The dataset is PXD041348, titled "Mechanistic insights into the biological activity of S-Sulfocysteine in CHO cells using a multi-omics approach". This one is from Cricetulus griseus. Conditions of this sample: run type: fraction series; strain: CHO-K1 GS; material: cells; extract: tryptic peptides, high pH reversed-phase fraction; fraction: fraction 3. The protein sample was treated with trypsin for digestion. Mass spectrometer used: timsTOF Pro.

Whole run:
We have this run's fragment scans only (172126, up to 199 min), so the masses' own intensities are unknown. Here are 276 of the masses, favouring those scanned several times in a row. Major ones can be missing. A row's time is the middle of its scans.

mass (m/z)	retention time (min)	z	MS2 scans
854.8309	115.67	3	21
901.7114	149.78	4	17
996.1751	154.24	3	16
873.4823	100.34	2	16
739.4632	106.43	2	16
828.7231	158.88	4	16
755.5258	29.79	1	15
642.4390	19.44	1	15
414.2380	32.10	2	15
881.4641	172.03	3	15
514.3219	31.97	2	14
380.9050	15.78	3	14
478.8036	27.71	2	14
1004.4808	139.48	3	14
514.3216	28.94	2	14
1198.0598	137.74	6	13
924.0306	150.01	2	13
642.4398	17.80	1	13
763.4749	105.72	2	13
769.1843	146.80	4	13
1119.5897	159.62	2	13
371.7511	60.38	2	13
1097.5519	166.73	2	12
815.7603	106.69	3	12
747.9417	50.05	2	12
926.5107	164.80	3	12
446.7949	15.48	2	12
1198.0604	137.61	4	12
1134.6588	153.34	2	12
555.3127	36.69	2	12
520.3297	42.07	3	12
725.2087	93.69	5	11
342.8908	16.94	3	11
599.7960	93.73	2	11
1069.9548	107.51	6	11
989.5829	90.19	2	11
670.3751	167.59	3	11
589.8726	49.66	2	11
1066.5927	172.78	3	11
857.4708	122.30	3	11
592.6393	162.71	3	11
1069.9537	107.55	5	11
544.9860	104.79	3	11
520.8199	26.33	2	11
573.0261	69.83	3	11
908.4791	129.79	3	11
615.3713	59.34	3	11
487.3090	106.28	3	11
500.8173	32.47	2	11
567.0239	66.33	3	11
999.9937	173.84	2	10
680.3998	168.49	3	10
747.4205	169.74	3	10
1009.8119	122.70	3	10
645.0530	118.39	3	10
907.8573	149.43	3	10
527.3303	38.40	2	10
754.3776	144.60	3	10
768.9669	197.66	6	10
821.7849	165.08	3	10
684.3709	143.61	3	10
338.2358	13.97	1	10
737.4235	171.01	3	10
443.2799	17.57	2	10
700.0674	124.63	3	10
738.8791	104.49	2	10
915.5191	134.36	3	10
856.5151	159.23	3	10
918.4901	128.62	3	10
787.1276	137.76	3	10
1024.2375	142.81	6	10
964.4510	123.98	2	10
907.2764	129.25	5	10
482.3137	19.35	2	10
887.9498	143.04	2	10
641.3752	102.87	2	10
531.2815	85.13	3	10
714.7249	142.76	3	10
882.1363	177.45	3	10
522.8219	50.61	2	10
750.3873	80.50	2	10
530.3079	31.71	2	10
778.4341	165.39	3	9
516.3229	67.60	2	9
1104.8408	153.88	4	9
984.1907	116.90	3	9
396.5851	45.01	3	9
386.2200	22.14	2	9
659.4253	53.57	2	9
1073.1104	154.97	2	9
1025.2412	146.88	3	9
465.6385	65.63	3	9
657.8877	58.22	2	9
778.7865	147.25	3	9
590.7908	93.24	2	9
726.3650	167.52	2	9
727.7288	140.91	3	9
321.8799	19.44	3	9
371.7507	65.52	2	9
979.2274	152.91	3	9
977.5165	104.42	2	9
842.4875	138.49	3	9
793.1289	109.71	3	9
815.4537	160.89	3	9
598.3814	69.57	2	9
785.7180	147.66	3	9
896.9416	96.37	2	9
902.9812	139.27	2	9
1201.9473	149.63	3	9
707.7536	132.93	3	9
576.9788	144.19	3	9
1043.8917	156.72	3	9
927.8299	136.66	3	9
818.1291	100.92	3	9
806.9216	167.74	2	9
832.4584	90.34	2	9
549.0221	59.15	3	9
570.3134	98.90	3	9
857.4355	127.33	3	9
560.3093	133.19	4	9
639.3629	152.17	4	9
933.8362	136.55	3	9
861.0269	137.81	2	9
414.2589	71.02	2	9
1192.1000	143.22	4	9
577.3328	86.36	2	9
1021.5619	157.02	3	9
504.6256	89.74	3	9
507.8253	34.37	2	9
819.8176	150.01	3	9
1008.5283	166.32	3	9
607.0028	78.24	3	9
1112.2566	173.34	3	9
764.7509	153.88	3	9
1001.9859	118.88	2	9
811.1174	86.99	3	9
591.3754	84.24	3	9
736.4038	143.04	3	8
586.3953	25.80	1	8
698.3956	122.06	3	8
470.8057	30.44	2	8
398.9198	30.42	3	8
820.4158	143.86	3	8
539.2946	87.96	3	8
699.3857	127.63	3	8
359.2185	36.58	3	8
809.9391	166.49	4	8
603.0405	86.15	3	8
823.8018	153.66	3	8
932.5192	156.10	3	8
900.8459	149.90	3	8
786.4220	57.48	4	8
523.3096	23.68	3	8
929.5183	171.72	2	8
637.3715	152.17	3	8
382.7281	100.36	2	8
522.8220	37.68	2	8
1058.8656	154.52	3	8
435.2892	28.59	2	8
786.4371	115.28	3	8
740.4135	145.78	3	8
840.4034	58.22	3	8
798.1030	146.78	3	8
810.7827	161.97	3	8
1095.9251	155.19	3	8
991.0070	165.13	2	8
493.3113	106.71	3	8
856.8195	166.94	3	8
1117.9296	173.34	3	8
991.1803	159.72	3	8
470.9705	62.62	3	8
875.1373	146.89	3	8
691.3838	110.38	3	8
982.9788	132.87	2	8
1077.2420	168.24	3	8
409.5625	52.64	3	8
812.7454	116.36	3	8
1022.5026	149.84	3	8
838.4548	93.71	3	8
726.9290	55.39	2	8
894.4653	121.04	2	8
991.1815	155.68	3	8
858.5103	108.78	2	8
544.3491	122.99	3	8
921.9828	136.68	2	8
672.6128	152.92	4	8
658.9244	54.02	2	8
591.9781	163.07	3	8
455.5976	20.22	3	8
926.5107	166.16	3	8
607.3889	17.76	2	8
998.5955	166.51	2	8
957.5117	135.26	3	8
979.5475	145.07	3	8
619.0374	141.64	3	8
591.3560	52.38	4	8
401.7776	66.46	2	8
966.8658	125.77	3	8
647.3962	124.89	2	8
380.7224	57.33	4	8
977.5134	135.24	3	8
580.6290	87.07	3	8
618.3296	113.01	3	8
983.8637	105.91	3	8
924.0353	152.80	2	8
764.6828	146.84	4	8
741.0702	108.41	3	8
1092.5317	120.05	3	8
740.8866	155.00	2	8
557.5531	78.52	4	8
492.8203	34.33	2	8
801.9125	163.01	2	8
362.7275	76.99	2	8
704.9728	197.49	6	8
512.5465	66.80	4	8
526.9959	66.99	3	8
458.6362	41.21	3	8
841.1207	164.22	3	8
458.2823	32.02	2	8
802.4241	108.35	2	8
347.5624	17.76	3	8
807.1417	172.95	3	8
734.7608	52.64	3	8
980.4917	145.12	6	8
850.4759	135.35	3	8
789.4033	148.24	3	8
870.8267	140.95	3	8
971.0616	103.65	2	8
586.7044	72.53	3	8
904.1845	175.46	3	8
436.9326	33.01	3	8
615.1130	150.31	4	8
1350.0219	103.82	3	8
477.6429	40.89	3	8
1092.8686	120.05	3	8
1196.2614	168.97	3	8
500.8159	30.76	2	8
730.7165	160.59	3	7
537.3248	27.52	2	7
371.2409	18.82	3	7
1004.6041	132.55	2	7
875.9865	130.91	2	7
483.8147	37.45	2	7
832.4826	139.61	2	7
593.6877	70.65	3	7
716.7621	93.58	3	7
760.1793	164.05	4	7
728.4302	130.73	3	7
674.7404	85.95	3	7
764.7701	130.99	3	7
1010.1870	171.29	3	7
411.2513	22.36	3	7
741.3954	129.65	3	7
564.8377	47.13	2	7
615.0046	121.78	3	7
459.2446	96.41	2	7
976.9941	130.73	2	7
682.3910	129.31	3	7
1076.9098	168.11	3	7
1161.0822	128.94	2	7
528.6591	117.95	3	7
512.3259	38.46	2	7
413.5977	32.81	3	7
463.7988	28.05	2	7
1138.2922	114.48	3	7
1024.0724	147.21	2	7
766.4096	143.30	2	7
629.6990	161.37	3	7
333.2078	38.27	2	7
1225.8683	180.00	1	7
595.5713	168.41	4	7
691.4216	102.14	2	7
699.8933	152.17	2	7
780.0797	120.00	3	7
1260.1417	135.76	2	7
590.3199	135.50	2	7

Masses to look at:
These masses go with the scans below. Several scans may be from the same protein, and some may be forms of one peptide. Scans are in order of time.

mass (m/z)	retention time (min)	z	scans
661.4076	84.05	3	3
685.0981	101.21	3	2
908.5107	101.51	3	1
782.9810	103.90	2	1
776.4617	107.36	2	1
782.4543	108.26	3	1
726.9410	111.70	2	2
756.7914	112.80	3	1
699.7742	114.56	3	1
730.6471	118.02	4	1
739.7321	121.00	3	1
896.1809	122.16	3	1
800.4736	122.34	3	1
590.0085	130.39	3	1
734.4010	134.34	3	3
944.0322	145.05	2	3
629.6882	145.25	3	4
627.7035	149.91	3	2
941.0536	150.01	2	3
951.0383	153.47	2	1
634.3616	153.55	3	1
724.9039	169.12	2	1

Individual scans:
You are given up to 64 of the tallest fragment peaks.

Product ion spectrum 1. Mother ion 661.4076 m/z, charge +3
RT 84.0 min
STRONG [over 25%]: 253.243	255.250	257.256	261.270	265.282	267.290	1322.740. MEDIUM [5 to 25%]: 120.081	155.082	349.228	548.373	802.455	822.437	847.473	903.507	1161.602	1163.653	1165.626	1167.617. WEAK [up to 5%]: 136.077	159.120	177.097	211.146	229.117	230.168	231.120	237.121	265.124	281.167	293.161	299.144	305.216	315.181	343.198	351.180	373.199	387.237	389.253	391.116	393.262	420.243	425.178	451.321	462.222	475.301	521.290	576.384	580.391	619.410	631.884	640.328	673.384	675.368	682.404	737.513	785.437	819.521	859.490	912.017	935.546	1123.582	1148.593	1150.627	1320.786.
Ions assigned:
451.321 → y1 +K(tmtpro)
548.373 → y2 +P
619.410 → y3 +A
819.521 → y5 +VT
737.513 → b1 +(tmtpro)-K(tmtpro)
475.301 → b3²⁺ +PD
631.884 → b6²⁺ +VDV
682.404 → b7²⁺ +T
305.216 → whole tag
Best candidate: (tmtpro)-K(tmtpro)PDVDVTAPK(tmtpro)
How sure: high, 90%
Also possible: none

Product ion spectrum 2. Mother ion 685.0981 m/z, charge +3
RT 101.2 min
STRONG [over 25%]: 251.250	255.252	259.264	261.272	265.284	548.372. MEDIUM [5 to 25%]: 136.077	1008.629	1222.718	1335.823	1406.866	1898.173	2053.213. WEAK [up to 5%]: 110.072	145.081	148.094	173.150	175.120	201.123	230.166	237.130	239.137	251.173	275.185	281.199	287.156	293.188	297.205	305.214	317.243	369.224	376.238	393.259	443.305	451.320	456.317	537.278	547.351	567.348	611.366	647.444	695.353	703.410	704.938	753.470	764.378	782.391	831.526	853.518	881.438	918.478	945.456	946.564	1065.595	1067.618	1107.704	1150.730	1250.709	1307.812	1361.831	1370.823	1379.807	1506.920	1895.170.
Ions assigned:
451.320 → y1 +K(tmtpro)
548.372 → y2 +P
647.444 → y3 +V
1008.629 → b4
1107.704 → b5 +V
1222.718 → b6 +D
1335.823 → b7 +L
1406.866 → b8 +A
753.470 → b9²⁺ +V
1307.812 → a7
305.214 → whole tag
Best candidate: (tmtpro)-VK(tmtpro)GDVDLAVPK(tmtpro)
How sure: very high, 99%
Also possible: none

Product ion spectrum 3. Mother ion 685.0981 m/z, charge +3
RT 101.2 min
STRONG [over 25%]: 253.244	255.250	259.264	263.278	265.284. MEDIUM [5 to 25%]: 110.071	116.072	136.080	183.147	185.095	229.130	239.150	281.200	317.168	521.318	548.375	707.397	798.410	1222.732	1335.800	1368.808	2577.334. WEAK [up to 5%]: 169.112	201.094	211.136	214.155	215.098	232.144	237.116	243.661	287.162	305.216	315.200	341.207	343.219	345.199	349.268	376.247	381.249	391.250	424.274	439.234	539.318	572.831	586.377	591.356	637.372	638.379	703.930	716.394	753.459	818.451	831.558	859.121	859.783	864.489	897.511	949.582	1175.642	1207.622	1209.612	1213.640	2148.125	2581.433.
The same precursor as scan 2 and at about the same time. Recurring here: that scan's b6, b7, b9²⁺ and y2.
Ions assigned:
548.375 → y2 +PK(tmtpro)
831.558 → y5 +LAV
1222.732 → b6
1335.800 → b7 +L
703.930 → b8²⁺ +A
753.459 → b9²⁺ +V
305.216 → whole tag
Best candidate: (tmtpro)-VK(tmtpro)GDVDLAVPK(tmtpro)
How sure: high, 90%
Also possible: none

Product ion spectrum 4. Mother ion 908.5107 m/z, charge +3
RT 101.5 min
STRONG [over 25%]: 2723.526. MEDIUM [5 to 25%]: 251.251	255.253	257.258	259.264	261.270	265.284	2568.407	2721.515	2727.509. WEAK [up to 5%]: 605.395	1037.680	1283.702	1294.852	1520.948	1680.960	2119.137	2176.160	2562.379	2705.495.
Ions assigned:
605.395 → y3 +GPK(tmtpro)
1680.960 → y10
2119.137 → b14
2176.160 → b15 +G
2723.526 → parent
Best candidate: (tmtpro)-GPELNVEC(cam)PEGSLK(tmtpro)GPK(tmtpro)
How sure: high, 90%
Also possible: none

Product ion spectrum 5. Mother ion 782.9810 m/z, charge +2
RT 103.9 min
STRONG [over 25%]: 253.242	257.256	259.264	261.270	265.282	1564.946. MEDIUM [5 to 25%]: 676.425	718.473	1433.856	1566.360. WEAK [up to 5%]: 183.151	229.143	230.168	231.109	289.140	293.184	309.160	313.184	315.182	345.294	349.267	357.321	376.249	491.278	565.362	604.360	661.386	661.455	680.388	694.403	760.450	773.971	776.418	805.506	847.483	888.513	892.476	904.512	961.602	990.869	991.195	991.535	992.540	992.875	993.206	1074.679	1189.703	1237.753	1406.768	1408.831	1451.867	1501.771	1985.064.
Ions assigned:
661.455 → y3 +PK(tmtpro)L
718.473 → y4 +G
805.506 → y5 +S
961.602 → y7 +GV
1074.679 → y8 +I
1189.703 → y9 +D
376.249 → b1 +(tmtpro)-A
491.278 → b2 +D
604.360 → b3 +I
661.386 → b4 +G
760.450 → b5 +V
847.483 → b6 +S
904.512 → b7 +G
1433.856 → b9 +PK(tmtpro)
773.971 → parent-H2O²⁺
1564.946 → parent
Best candidate: (tmtpro)-ADIGVSGPK(tmtpro)L
How sure: high, 90%
Also possible: none

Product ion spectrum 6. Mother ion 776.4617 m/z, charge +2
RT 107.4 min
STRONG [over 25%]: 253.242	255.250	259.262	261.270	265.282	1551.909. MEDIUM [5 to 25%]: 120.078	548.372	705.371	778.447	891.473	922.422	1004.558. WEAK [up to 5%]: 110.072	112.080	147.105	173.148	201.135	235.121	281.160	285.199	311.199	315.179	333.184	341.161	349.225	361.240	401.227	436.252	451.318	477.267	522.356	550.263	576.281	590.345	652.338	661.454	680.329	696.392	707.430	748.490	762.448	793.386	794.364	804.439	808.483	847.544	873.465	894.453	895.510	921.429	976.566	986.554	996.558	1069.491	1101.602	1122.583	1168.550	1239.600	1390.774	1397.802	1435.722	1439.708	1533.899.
Ions assigned:
451.318 → y1 +K(tmtpro)
548.372 → y2 +P
661.454 → y3 +I
748.490 → y4 +S
847.544 → y5 +V
477.267 → b2 +(tmtpro)-GD
590.345 → b3 +L
705.371 → b4 +D
804.439 → b5 +V
891.473 → b6 +S
1004.558 → b7 +I
1101.602 → b8 +P
873.465 → b6-H2O
986.554 → b7-H2O
976.566 → a7
1551.909 → parent
Best candidate: (tmtpro)-GDLDVSIPK(tmtpro)
How sure: high, 90%
Also possible: none

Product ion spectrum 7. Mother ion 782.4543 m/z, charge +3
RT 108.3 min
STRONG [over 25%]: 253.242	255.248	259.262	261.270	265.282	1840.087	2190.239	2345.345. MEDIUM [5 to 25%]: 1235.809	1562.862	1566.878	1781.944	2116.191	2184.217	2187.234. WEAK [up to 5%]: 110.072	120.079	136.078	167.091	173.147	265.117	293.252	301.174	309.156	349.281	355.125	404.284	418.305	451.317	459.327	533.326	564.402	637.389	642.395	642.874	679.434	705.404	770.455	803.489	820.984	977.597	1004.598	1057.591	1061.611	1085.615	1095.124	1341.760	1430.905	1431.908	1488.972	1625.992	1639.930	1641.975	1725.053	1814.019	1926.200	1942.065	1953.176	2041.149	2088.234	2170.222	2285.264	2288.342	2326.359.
Ions assigned:
451.317 → y1 +K(tmtpro)
564.402 → y2 +I
679.434 → y3 +D
1004.598 → y6 +PEV
1061.611 → y7 +G
820.984 → y9²⁺ +FK(tmtpro)
1942.065 → y12 +EGD
404.284 → b1 +(tmtpro)-V
533.326 → b2 +E
642.874 → b6²⁺
1341.760 → b7 +G
1781.944 → b11
2345.345 → parent
120.079 → Imm-F
Best candidate: (tmtpro)-VEGDFK(tmtpro)GPEVDIK(tmtpro)
How sure: high, 90%
Also possible: none

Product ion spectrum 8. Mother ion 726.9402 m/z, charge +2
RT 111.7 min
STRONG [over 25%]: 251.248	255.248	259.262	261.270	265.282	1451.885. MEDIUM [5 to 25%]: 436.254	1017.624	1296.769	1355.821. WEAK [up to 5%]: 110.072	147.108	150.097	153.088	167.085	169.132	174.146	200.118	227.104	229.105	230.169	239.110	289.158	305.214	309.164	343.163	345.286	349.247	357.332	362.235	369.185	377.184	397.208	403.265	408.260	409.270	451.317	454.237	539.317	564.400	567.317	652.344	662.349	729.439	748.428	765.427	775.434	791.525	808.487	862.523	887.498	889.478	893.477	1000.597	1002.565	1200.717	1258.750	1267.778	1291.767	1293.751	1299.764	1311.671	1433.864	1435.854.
Ions assigned:
451.317 → y1 +K(tmtpro)
564.400 → y2 +I
791.525 → y4 +IN
1017.624 → y6 +PE
436.254 → b1 +(tmtpro)-M
662.349 → b3 +PE
775.434 → b4 +I
889.478 → b5 +N
1002.565 → b6 +I
1000.597 → y6-NH3
408.260 → a1
305.214 → whole tag
Best candidate: (tmtpro)-MPEINIK(tmtpro)
How sure: high, 90%
Also possible: none

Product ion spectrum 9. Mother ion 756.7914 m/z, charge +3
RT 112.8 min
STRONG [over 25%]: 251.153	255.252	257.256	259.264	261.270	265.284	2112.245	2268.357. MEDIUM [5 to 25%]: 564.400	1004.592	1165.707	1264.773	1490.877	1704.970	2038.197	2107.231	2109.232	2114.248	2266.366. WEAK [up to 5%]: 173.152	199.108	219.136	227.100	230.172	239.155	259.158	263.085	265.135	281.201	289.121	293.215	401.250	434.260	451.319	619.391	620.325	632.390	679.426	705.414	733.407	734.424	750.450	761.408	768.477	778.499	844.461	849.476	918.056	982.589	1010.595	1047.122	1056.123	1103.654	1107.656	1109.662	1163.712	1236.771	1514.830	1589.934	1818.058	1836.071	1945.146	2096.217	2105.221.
Ions assigned:
451.319 → y1 +K(tmtpro)
564.400 → y2 +I
679.426 → y3 +D
778.499 → y4 +V
1004.592 → y6 +PE
1103.654 → y7 +V
768.477 → y8²⁺ +K(tmtpro)
918.056 → y11²⁺ +GEI
434.260 → b1 +(tmtpro)-E
620.325 → b3 +GE
733.407 → b4 +I
1165.707 → b5 +K(tmtpro)
1264.773 → b6 +V
1490.877 → b8 +PE
1589.934 → b9 +V
1704.970 → b10 +D
1818.058 → b11 +I
844.461 → b10-NH3²⁺
1236.771 → a6
2268.357 → parent
Best candidate: (tmtpro)-EGEIK(tmtpro)VPEVDIK(tmtpro)
How sure: high, 90%
Also possible: none

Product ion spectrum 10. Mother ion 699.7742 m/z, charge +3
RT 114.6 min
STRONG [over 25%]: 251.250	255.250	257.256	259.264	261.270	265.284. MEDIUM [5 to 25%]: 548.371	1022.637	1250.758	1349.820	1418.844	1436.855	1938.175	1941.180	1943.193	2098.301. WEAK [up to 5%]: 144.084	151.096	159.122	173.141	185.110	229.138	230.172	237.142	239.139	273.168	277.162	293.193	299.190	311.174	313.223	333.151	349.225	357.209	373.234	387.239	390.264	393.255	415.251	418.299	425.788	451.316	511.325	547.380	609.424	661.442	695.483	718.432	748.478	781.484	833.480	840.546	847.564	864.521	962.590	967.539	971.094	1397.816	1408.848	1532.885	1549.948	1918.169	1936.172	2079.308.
Compared with scan 6, this peptide measures about 545.39 Da heavier. Shared peaks include scan 6's y1, y2 and y4. Shifted by that mass: scan 6's b2 to 1022.637 (b4 here), b4 to 1250.758 (b6 here), b5 to 1349.820 (b7 here), b6 to 1436.855 (b8 here), b7 to 1549.948 (b9 here).
Ions assigned:
451.316 → y1 +K(tmtpro)
548.371 → y2 +P
748.478 → y4 +SI
847.564 → y5 +V
962.590 → y6 +D
418.299 → b1 +(tmtpro)-I
1022.637 → b4 +K(tmtpro)GD
1250.758 → b6 +LD
1349.820 → b7 +V
1436.855 → b8 +S
1549.948 → b9 +I
1418.844 → b8-H2O
Best candidate: (tmtpro)-IK(tmtpro)GDLDVSIPK(tmtpro)
How sure: high, 90%
Also possible: none

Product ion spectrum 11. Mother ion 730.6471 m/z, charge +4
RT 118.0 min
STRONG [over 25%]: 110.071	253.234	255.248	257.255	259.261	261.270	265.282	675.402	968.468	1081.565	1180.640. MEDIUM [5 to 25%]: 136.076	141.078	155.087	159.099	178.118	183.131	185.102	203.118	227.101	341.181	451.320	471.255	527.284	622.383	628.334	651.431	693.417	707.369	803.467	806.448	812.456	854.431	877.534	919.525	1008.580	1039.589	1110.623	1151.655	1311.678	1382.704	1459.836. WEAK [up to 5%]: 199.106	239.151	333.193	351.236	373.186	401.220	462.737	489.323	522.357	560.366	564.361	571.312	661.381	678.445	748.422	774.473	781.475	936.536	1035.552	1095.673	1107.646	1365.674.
Ions assigned:
451.320 → y1 +K(tmtpro)
678.445 → y3 +NL
675.402 → b4
812.456 → b5 +H
1039.589 → b7 +LN
1110.623 → b8 +A
110.071 → Imm-H
Best candidate: (tmtpro)-AAEVHLNAPDVDVHGPEWNLK(tmtpro)
How sure: high, 90%
Also possible: none

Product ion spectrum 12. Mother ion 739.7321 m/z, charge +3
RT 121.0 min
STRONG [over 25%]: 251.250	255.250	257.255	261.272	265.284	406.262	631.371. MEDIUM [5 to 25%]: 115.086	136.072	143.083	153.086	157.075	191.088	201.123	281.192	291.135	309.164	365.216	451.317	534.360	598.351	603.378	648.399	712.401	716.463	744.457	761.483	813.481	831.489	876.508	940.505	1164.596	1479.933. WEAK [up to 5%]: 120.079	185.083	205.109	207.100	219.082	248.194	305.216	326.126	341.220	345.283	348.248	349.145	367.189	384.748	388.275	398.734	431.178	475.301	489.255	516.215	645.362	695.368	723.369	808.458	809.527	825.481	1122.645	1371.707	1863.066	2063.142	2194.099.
Ions assigned:
451.317 → y1 +K(tmtpro)
598.351 → y2 +M(ox)
712.401 → y3 +N
825.481 → y4 +L
940.505 → y5 +D
406.262 → b1 +(tmtpro)-T
631.371 → b3 +PQ
744.457 → b4 +I
831.489 → b5 +S
1164.596 → b8 +MSD
534.360 → y2-CH4SO
648.399 → y3-CH4SO
695.368 → y3-NH3
761.483 → y4-CH4SO
808.458 → y4-NH3
876.508 → y5-CH4SO
813.481 → b5-H2O
603.378 → a3
716.463 → a4
431.178 → internal SDID
305.216 → whole tag
Best candidate: (tmtpro)-TPQISMSDIDLNM(ox)K(tmtpro)
How sure: very high, 99%
Also possible: none

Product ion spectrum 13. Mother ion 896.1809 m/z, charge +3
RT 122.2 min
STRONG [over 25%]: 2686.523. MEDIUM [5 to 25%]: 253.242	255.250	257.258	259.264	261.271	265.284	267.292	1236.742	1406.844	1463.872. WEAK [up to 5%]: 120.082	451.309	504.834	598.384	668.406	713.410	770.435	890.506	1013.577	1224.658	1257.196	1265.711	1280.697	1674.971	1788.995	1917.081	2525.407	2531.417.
Ions assigned:
598.384 → y2 +FK(tmtpro)
713.410 → y3 +D
770.435 → y4 +G
1280.697 → y9
1236.742 → b6
668.406 → b7²⁺ +V
1406.844 → b8 +A
1463.872 → b9 +G
1674.971 → b11 +PN
1917.081 → b13 +LE
890.506 → parent-NH3³⁺
2686.523 → parent
120.082 → Imm-F
Best candidate: (tmtpro)-VK(tmtpro)GDLDVAGPNLEGDFK(tmtpro)
How sure: very high, 99%
Also possible: none

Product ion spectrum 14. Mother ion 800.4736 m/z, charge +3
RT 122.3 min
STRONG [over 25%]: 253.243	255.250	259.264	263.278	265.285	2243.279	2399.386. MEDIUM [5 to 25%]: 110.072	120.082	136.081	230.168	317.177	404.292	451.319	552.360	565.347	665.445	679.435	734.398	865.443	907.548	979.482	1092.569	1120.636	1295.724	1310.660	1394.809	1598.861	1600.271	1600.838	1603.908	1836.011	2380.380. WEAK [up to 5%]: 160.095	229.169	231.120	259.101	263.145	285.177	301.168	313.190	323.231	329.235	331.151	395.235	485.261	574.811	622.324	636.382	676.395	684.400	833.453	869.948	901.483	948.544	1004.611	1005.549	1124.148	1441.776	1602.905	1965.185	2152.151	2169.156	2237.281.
Against scan 9, this peptide measures about 131.05 Da heavier. Shared peaks include that scan's y1, y3 and y6. Moved by the same mass: scan 9's b10 to 1836.011 (b11 here).
Ions assigned:
451.319 → y1 +K(tmtpro)
679.435 → y3 +DI
907.548 → y5 +EV
1004.611 → y6 +P
622.324 → b3 +(tmtpro)-MEG
1836.011 → b11
1603.908 → b9-H2O
Best candidate: (tmtpro)-MEGEIK(tmtpro)VPEVDIK(tmtpro)
How sure: high, 90%
Also possible: none

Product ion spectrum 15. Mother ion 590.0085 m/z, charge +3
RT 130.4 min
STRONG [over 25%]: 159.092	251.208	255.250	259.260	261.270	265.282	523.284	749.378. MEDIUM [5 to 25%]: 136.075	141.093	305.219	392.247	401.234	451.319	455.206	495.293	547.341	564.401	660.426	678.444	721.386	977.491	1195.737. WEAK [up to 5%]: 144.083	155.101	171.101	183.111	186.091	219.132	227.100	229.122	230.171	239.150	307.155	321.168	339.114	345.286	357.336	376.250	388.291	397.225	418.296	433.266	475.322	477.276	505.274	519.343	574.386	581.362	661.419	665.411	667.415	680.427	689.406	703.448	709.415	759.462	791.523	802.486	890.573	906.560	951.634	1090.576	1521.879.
Ions assigned:
451.319 → y1 +K(tmtpro)
564.401 → y2 +L
678.444 → y3 +N
791.523 → y4 +L
906.560 → y5 +D
392.247 → b1 +(tmtpro)-S
523.284 → b2 +M
749.378 → b4 +PE
977.491 → b6 +ID
1090.576 → b7 +L
661.419 → y3-NH3
505.274 → b2-H2O
495.293 → a2
721.386 → a4
Best candidate: (tmtpro)-SMPEIDLNLK(tmtpro)
How sure: very high, 99%
Also possible: none

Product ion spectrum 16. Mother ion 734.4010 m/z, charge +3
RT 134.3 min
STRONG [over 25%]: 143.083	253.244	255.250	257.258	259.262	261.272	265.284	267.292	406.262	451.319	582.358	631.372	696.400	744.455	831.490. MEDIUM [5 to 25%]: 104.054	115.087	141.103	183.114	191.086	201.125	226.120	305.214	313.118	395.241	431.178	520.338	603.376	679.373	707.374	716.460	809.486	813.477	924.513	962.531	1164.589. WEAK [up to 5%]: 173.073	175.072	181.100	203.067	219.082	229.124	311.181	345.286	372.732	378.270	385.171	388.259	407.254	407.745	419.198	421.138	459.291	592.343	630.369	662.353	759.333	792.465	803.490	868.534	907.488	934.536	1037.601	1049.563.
Against scan 12, the neutral mass is about 15.99 Da lighter. Shared peaks include scan 12's b1, b3, b4, b5, b8 and y1. Shifted by that mass: that scan's y2 to 582.358, y3 to 696.400, y4 to 809.486, y5 to 924.513.
Ions assigned:
451.319 → y1 +K(tmtpro)
582.358 → y2 +M
696.400 → y3 +N
809.486 → y4 +L
924.513 → y5 +D
1037.601 → y6 +I
406.262 → b1 +(tmtpro)-T
631.372 → b3 +PQ
744.455 → b4 +I
831.490 → b5 +S
962.531 → b6 +M
1049.563 → b7 +S
1164.589 → b8 +D
679.373 → y3-NH3
792.465 → y4-NH3
907.488 → y5-NH3
813.477 → b5-H2O
378.270 → a1
603.376 → a3
716.460 → a4
803.490 → a5
934.536 → a6
419.198 → internal ISMS
421.138 → internal SMSD
431.178 → internal SDID
104.054 → Imm-M
305.214 → whole tag
Best candidate: (tmtpro)-TPQISMSDIDLNMK(tmtpro)
How sure: very high, 99%
Also possible: none

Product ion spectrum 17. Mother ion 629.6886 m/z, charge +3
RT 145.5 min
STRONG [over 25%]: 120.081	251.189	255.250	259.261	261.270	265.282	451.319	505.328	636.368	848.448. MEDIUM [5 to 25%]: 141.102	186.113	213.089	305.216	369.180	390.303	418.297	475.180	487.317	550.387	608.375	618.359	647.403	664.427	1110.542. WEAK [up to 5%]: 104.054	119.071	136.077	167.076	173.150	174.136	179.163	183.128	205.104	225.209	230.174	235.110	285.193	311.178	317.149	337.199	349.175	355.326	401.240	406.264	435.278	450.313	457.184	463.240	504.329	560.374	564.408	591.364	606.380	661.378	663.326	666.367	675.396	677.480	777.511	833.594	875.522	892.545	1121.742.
Ions assigned:
451.319 → y1 +K(tmtpro)
550.387 → y2 +V
664.427 → y3 +N
777.511 → y4 +L
892.545 → y5 +D
418.297 → b1 +(tmtpro)-I
505.328 → b2 +S
636.368 → b3 +M
848.448 → b5 +PD
1110.542 → b7 +FD
647.403 → y3-NH3
487.317 → b2-H2O
618.359 → b3-H2O
390.303 → a1
608.375 → a3
475.180 → internal PDFD
104.054 → Imm-M
120.081 → Imm-F
305.216 → whole tag
Best candidate: (tmtpro)-ISMPDFDLNVK(tmtpro)
How sure: very high, 99%
Also possible: none

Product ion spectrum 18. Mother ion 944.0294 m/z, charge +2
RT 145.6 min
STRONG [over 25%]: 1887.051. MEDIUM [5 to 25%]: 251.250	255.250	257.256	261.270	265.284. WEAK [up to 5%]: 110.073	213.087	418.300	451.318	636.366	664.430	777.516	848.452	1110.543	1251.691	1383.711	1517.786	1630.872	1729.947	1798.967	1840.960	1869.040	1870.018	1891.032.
The same neutral mass as scan 17, at another charge and at about the same time. Shared peaks include scan 17's b1, b3, b5, b7, y1, y3 and y4.
Ions assigned:
451.318 → y1 +K(tmtpro)
664.430 → y3 +NV
777.516 → y4 +L
1251.691 → y8
418.300 → b1 +(tmtpro)-I
636.366 → b3 +SM
848.452 → b5 +PD
1110.543 → b7 +FD
1887.051 → parent
Best candidate: (tmtpro)-ISMPDFDLNVK(tmtpro)
How sure: high, 90%
Also possible: none

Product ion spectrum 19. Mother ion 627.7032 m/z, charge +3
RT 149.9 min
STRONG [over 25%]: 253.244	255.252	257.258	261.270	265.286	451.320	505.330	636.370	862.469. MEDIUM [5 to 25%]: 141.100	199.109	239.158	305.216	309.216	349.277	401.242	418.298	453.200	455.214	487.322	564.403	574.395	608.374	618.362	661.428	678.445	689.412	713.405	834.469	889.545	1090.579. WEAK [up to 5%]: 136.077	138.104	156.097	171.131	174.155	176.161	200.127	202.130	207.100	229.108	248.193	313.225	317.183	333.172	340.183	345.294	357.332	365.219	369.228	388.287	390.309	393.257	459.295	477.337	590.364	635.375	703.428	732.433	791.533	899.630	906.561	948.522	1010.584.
Relative to scan 15, the neutral mass is about 113.08 Da heavier. The peaks in common include scan 15's y1, y2, y3, y4 and y5. Shifted by that mass: scan 15's b1 to 505.330 (b2 here), b2 to 636.370 (b3 here), b4 to 862.469 (b5 here), b6 to 1090.579 (b7 here).
Ions assigned:
451.320 → y1 +K(tmtpro)
564.403 → y2 +L
678.445 → y3 +N
791.533 → y4 +L
906.561 → y5 +D
418.298 → b1 +(tmtpro)-I
505.330 → b2 +S
636.370 → b3 +M
862.469 → b5 +PE
1090.579 → b7 +ID
661.428 → y3-NH3
487.322 → b2-H2O
618.362 → b3-H2O
477.337 → a2
608.374 → a3
834.469 → a5
455.214 → internal PEID
305.216 → whole tag
Best candidate: (tmtpro)-ISMPEIDLNLK(tmtpro)
How sure: very high, 99%
Also possible: none

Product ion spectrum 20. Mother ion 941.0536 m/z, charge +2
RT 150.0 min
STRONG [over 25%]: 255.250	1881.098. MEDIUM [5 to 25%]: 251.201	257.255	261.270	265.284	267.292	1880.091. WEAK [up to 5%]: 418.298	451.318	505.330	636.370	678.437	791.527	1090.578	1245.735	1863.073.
The same neutral mass as scan 19, at another charge and at about the same time. Shared peaks include scan 19's b1, b2, b3, b7, y1 and y4.
Ions assigned:
451.318 → y1 +K(tmtpro)
791.527 → y4 +LNL
1245.735 → y8
418.298 → b1 +(tmtpro)-I
505.330 → b2 +S
636.370 → b3 +M
1090.578 → b7
1881.098 → parent
Best candidate: (tmtpro)-ISMPEIDLNLK(tmtpro)
How sure: high, 90%
Also possible: none

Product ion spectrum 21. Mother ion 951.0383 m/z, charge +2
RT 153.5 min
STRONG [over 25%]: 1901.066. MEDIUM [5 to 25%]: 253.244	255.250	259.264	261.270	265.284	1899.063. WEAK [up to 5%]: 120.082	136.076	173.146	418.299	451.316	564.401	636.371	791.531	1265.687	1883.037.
Ions assigned:
451.316 → y1 +K(tmtpro)
564.401 → y2 +L
791.531 → y4 +LN
1265.687 → y8
418.299 → b1 +(tmtpro)-I
636.371 → b3 +SM
1901.066 → parent
120.082 → Imm-F
Best candidate: (tmtpro)-ISMPDFDLNLK(tmtpro)
How sure: high, 90%
Also possible: none

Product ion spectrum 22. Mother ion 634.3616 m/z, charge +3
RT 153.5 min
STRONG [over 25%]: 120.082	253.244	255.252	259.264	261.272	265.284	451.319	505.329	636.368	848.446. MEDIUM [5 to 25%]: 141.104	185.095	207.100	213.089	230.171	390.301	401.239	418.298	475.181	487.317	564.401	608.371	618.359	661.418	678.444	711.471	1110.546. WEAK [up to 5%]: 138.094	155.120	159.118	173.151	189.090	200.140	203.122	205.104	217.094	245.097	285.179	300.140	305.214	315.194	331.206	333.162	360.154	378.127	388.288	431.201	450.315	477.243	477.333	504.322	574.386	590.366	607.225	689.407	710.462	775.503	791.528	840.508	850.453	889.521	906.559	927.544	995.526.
Same neutral mass as scan 21, in a different charge state and at about the same time. The peaks in common include that scan's b1, b3, y1, y2 and y4.
Ions assigned:
451.319 → y1 +K(tmtpro)
564.401 → y2 +L
678.444 → y3 +N
791.528 → y4 +L
906.559 → y5 +D
418.298 → b1 +(tmtpro)-I
505.329 → b2 +S
636.368 → b3 +M
848.446 → b5 +PD
995.526 → b6 +F
1110.546 → b7 +D
661.418 → y3-NH3
889.521 → y5-NH3
487.317 → b2-H2O
618.359 → b3-H2O
390.301 → a1
477.333 → a2
608.371 → a3
360.154 → internal PDF
378.127 → internal DFD
475.181 → internal PDFD
120.082 → Imm-F
305.214 → whole tag
Best candidate: (tmtpro)-ISMPDFDLNLK(tmtpro)
How sure: very high, 99%
Also possible: none

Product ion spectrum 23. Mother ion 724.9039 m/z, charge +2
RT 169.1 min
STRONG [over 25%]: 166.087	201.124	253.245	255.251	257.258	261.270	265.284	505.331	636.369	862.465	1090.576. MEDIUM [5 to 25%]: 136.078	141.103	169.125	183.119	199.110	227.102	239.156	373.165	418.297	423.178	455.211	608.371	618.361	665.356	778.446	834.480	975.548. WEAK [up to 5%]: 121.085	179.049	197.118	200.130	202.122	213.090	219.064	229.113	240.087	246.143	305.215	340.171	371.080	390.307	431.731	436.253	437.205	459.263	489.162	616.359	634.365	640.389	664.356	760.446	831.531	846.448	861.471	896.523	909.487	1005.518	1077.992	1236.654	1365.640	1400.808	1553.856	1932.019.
Compared with scan 19, the neutral mass is about 432.29 Da lighter. Recurring here: that scan's b1, b2, b3, b5 and b7. Moved by the same mass: that scan's y3 to 246.143 (y2 here).
Ions assigned:
246.143 → y2 +NL
418.297 → b1 +(tmtpro)-I
505.331 → b2 +S
636.369 → b3 +M
862.465 → b5 +PE
975.548 → b6 +I
1090.576 → b7 +D
618.361 → b3-H2O
390.307 → a1
608.371 → a3
455.211 → internal PEID
305.215 → whole tag
Best candidate: (tmtpro)-ISMPEIDLNL
How sure: very high, 99%
Also possible: none

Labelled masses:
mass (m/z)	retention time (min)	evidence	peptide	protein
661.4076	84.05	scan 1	(tmtpro)-K(tmtpro)PDVDVTAPK(tmtpro)	Ahnak
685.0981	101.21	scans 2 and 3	(tmtpro)-VK(tmtpro)GDVDLAVPK(tmtpro)	Ahnak
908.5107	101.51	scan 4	(tmtpro)-GPELNVEC(cam)PEGSLK(tmtpro)GPK(tmtpro)	Ahnak
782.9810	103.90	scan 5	(tmtpro)-ADIGVSGPK(tmtpro)L	Ahnak
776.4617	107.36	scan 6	(tmtpro)-GDLDVSIPK(tmtpro)	Ahnak
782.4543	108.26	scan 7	(tmtpro)-VEGDFK(tmtpro)GPEVDIK(tmtpro)	Ahnak
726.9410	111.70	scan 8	(tmtpro)-MPEINIK(tmtpro)	Ahnak
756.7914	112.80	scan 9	(tmtpro)-EGEIK(tmtpro)VPEVDIK(tmtpro)	Ahnak
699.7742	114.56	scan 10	(tmtpro)-IK(tmtpro)GDLDVSIPK(tmtpro)	Ahnak
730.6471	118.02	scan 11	(tmtpro)-AAEVHLNAPDVDVHGPEWNLK(tmtpro)	Ahnak
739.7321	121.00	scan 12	(tmtpro)-TPQISMSDIDLNM(ox)K(tmtpro)	Ahnak
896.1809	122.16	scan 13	(tmtpro)-VK(tmtpro)GDLDVAGPNLEGDFK(tmtpro)	Ahnak
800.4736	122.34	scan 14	(tmtpro)-MEGEIK(tmtpro)VPEVDIK(tmtpro)	Ahnak
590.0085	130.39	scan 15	(tmtpro)-SMPEIDLNLK(tmtpro)	Ahnak
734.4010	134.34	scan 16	(tmtpro)-TPQISMSDIDLNMK(tmtpro)	Ahnak
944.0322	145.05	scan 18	(tmtpro)-ISMPDFDLNVK(tmtpro)	Ahnak
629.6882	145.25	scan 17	(tmtpro)-ISMPDFDLNVK(tmtpro)	Ahnak
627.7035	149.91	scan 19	(tmtpro)-ISMPEIDLNLK(tmtpro)	Ahnak
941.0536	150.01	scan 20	(tmtpro)-ISMPEIDLNLK(tmtpro)	Ahnak
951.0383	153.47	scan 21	(tmtpro)-ISMPDFDLNLK(tmtpro)	Ahnak
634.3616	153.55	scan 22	(tmtpro)-ISMPDFDLNLK(tmtpro)	Ahnak
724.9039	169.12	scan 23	(tmtpro)-ISMPEIDLNL	Ahnak

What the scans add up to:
- Scans 1, 2, 3, 4, 5, 6, 7, 8, 9, 10, 11, 12, 13, 14, 15, 16, 17, 18, 19, 20, 21, 22 and 23: 18 peptides of Neuroblast differentiation-associated protein AHNAK isoform X20 (Ahnak, A0A9J7GVT0). These scans cover residues 2605-2617, 2792-2801, 3034-3044, 3108-3118, 3190-3199, 3244-3260, 3268-3288, 3329-3345, 3963-3975, 4140-4150, 4154-4164, 4197-4210, 4214-4224 and 4518-4524 of its 5551 residues.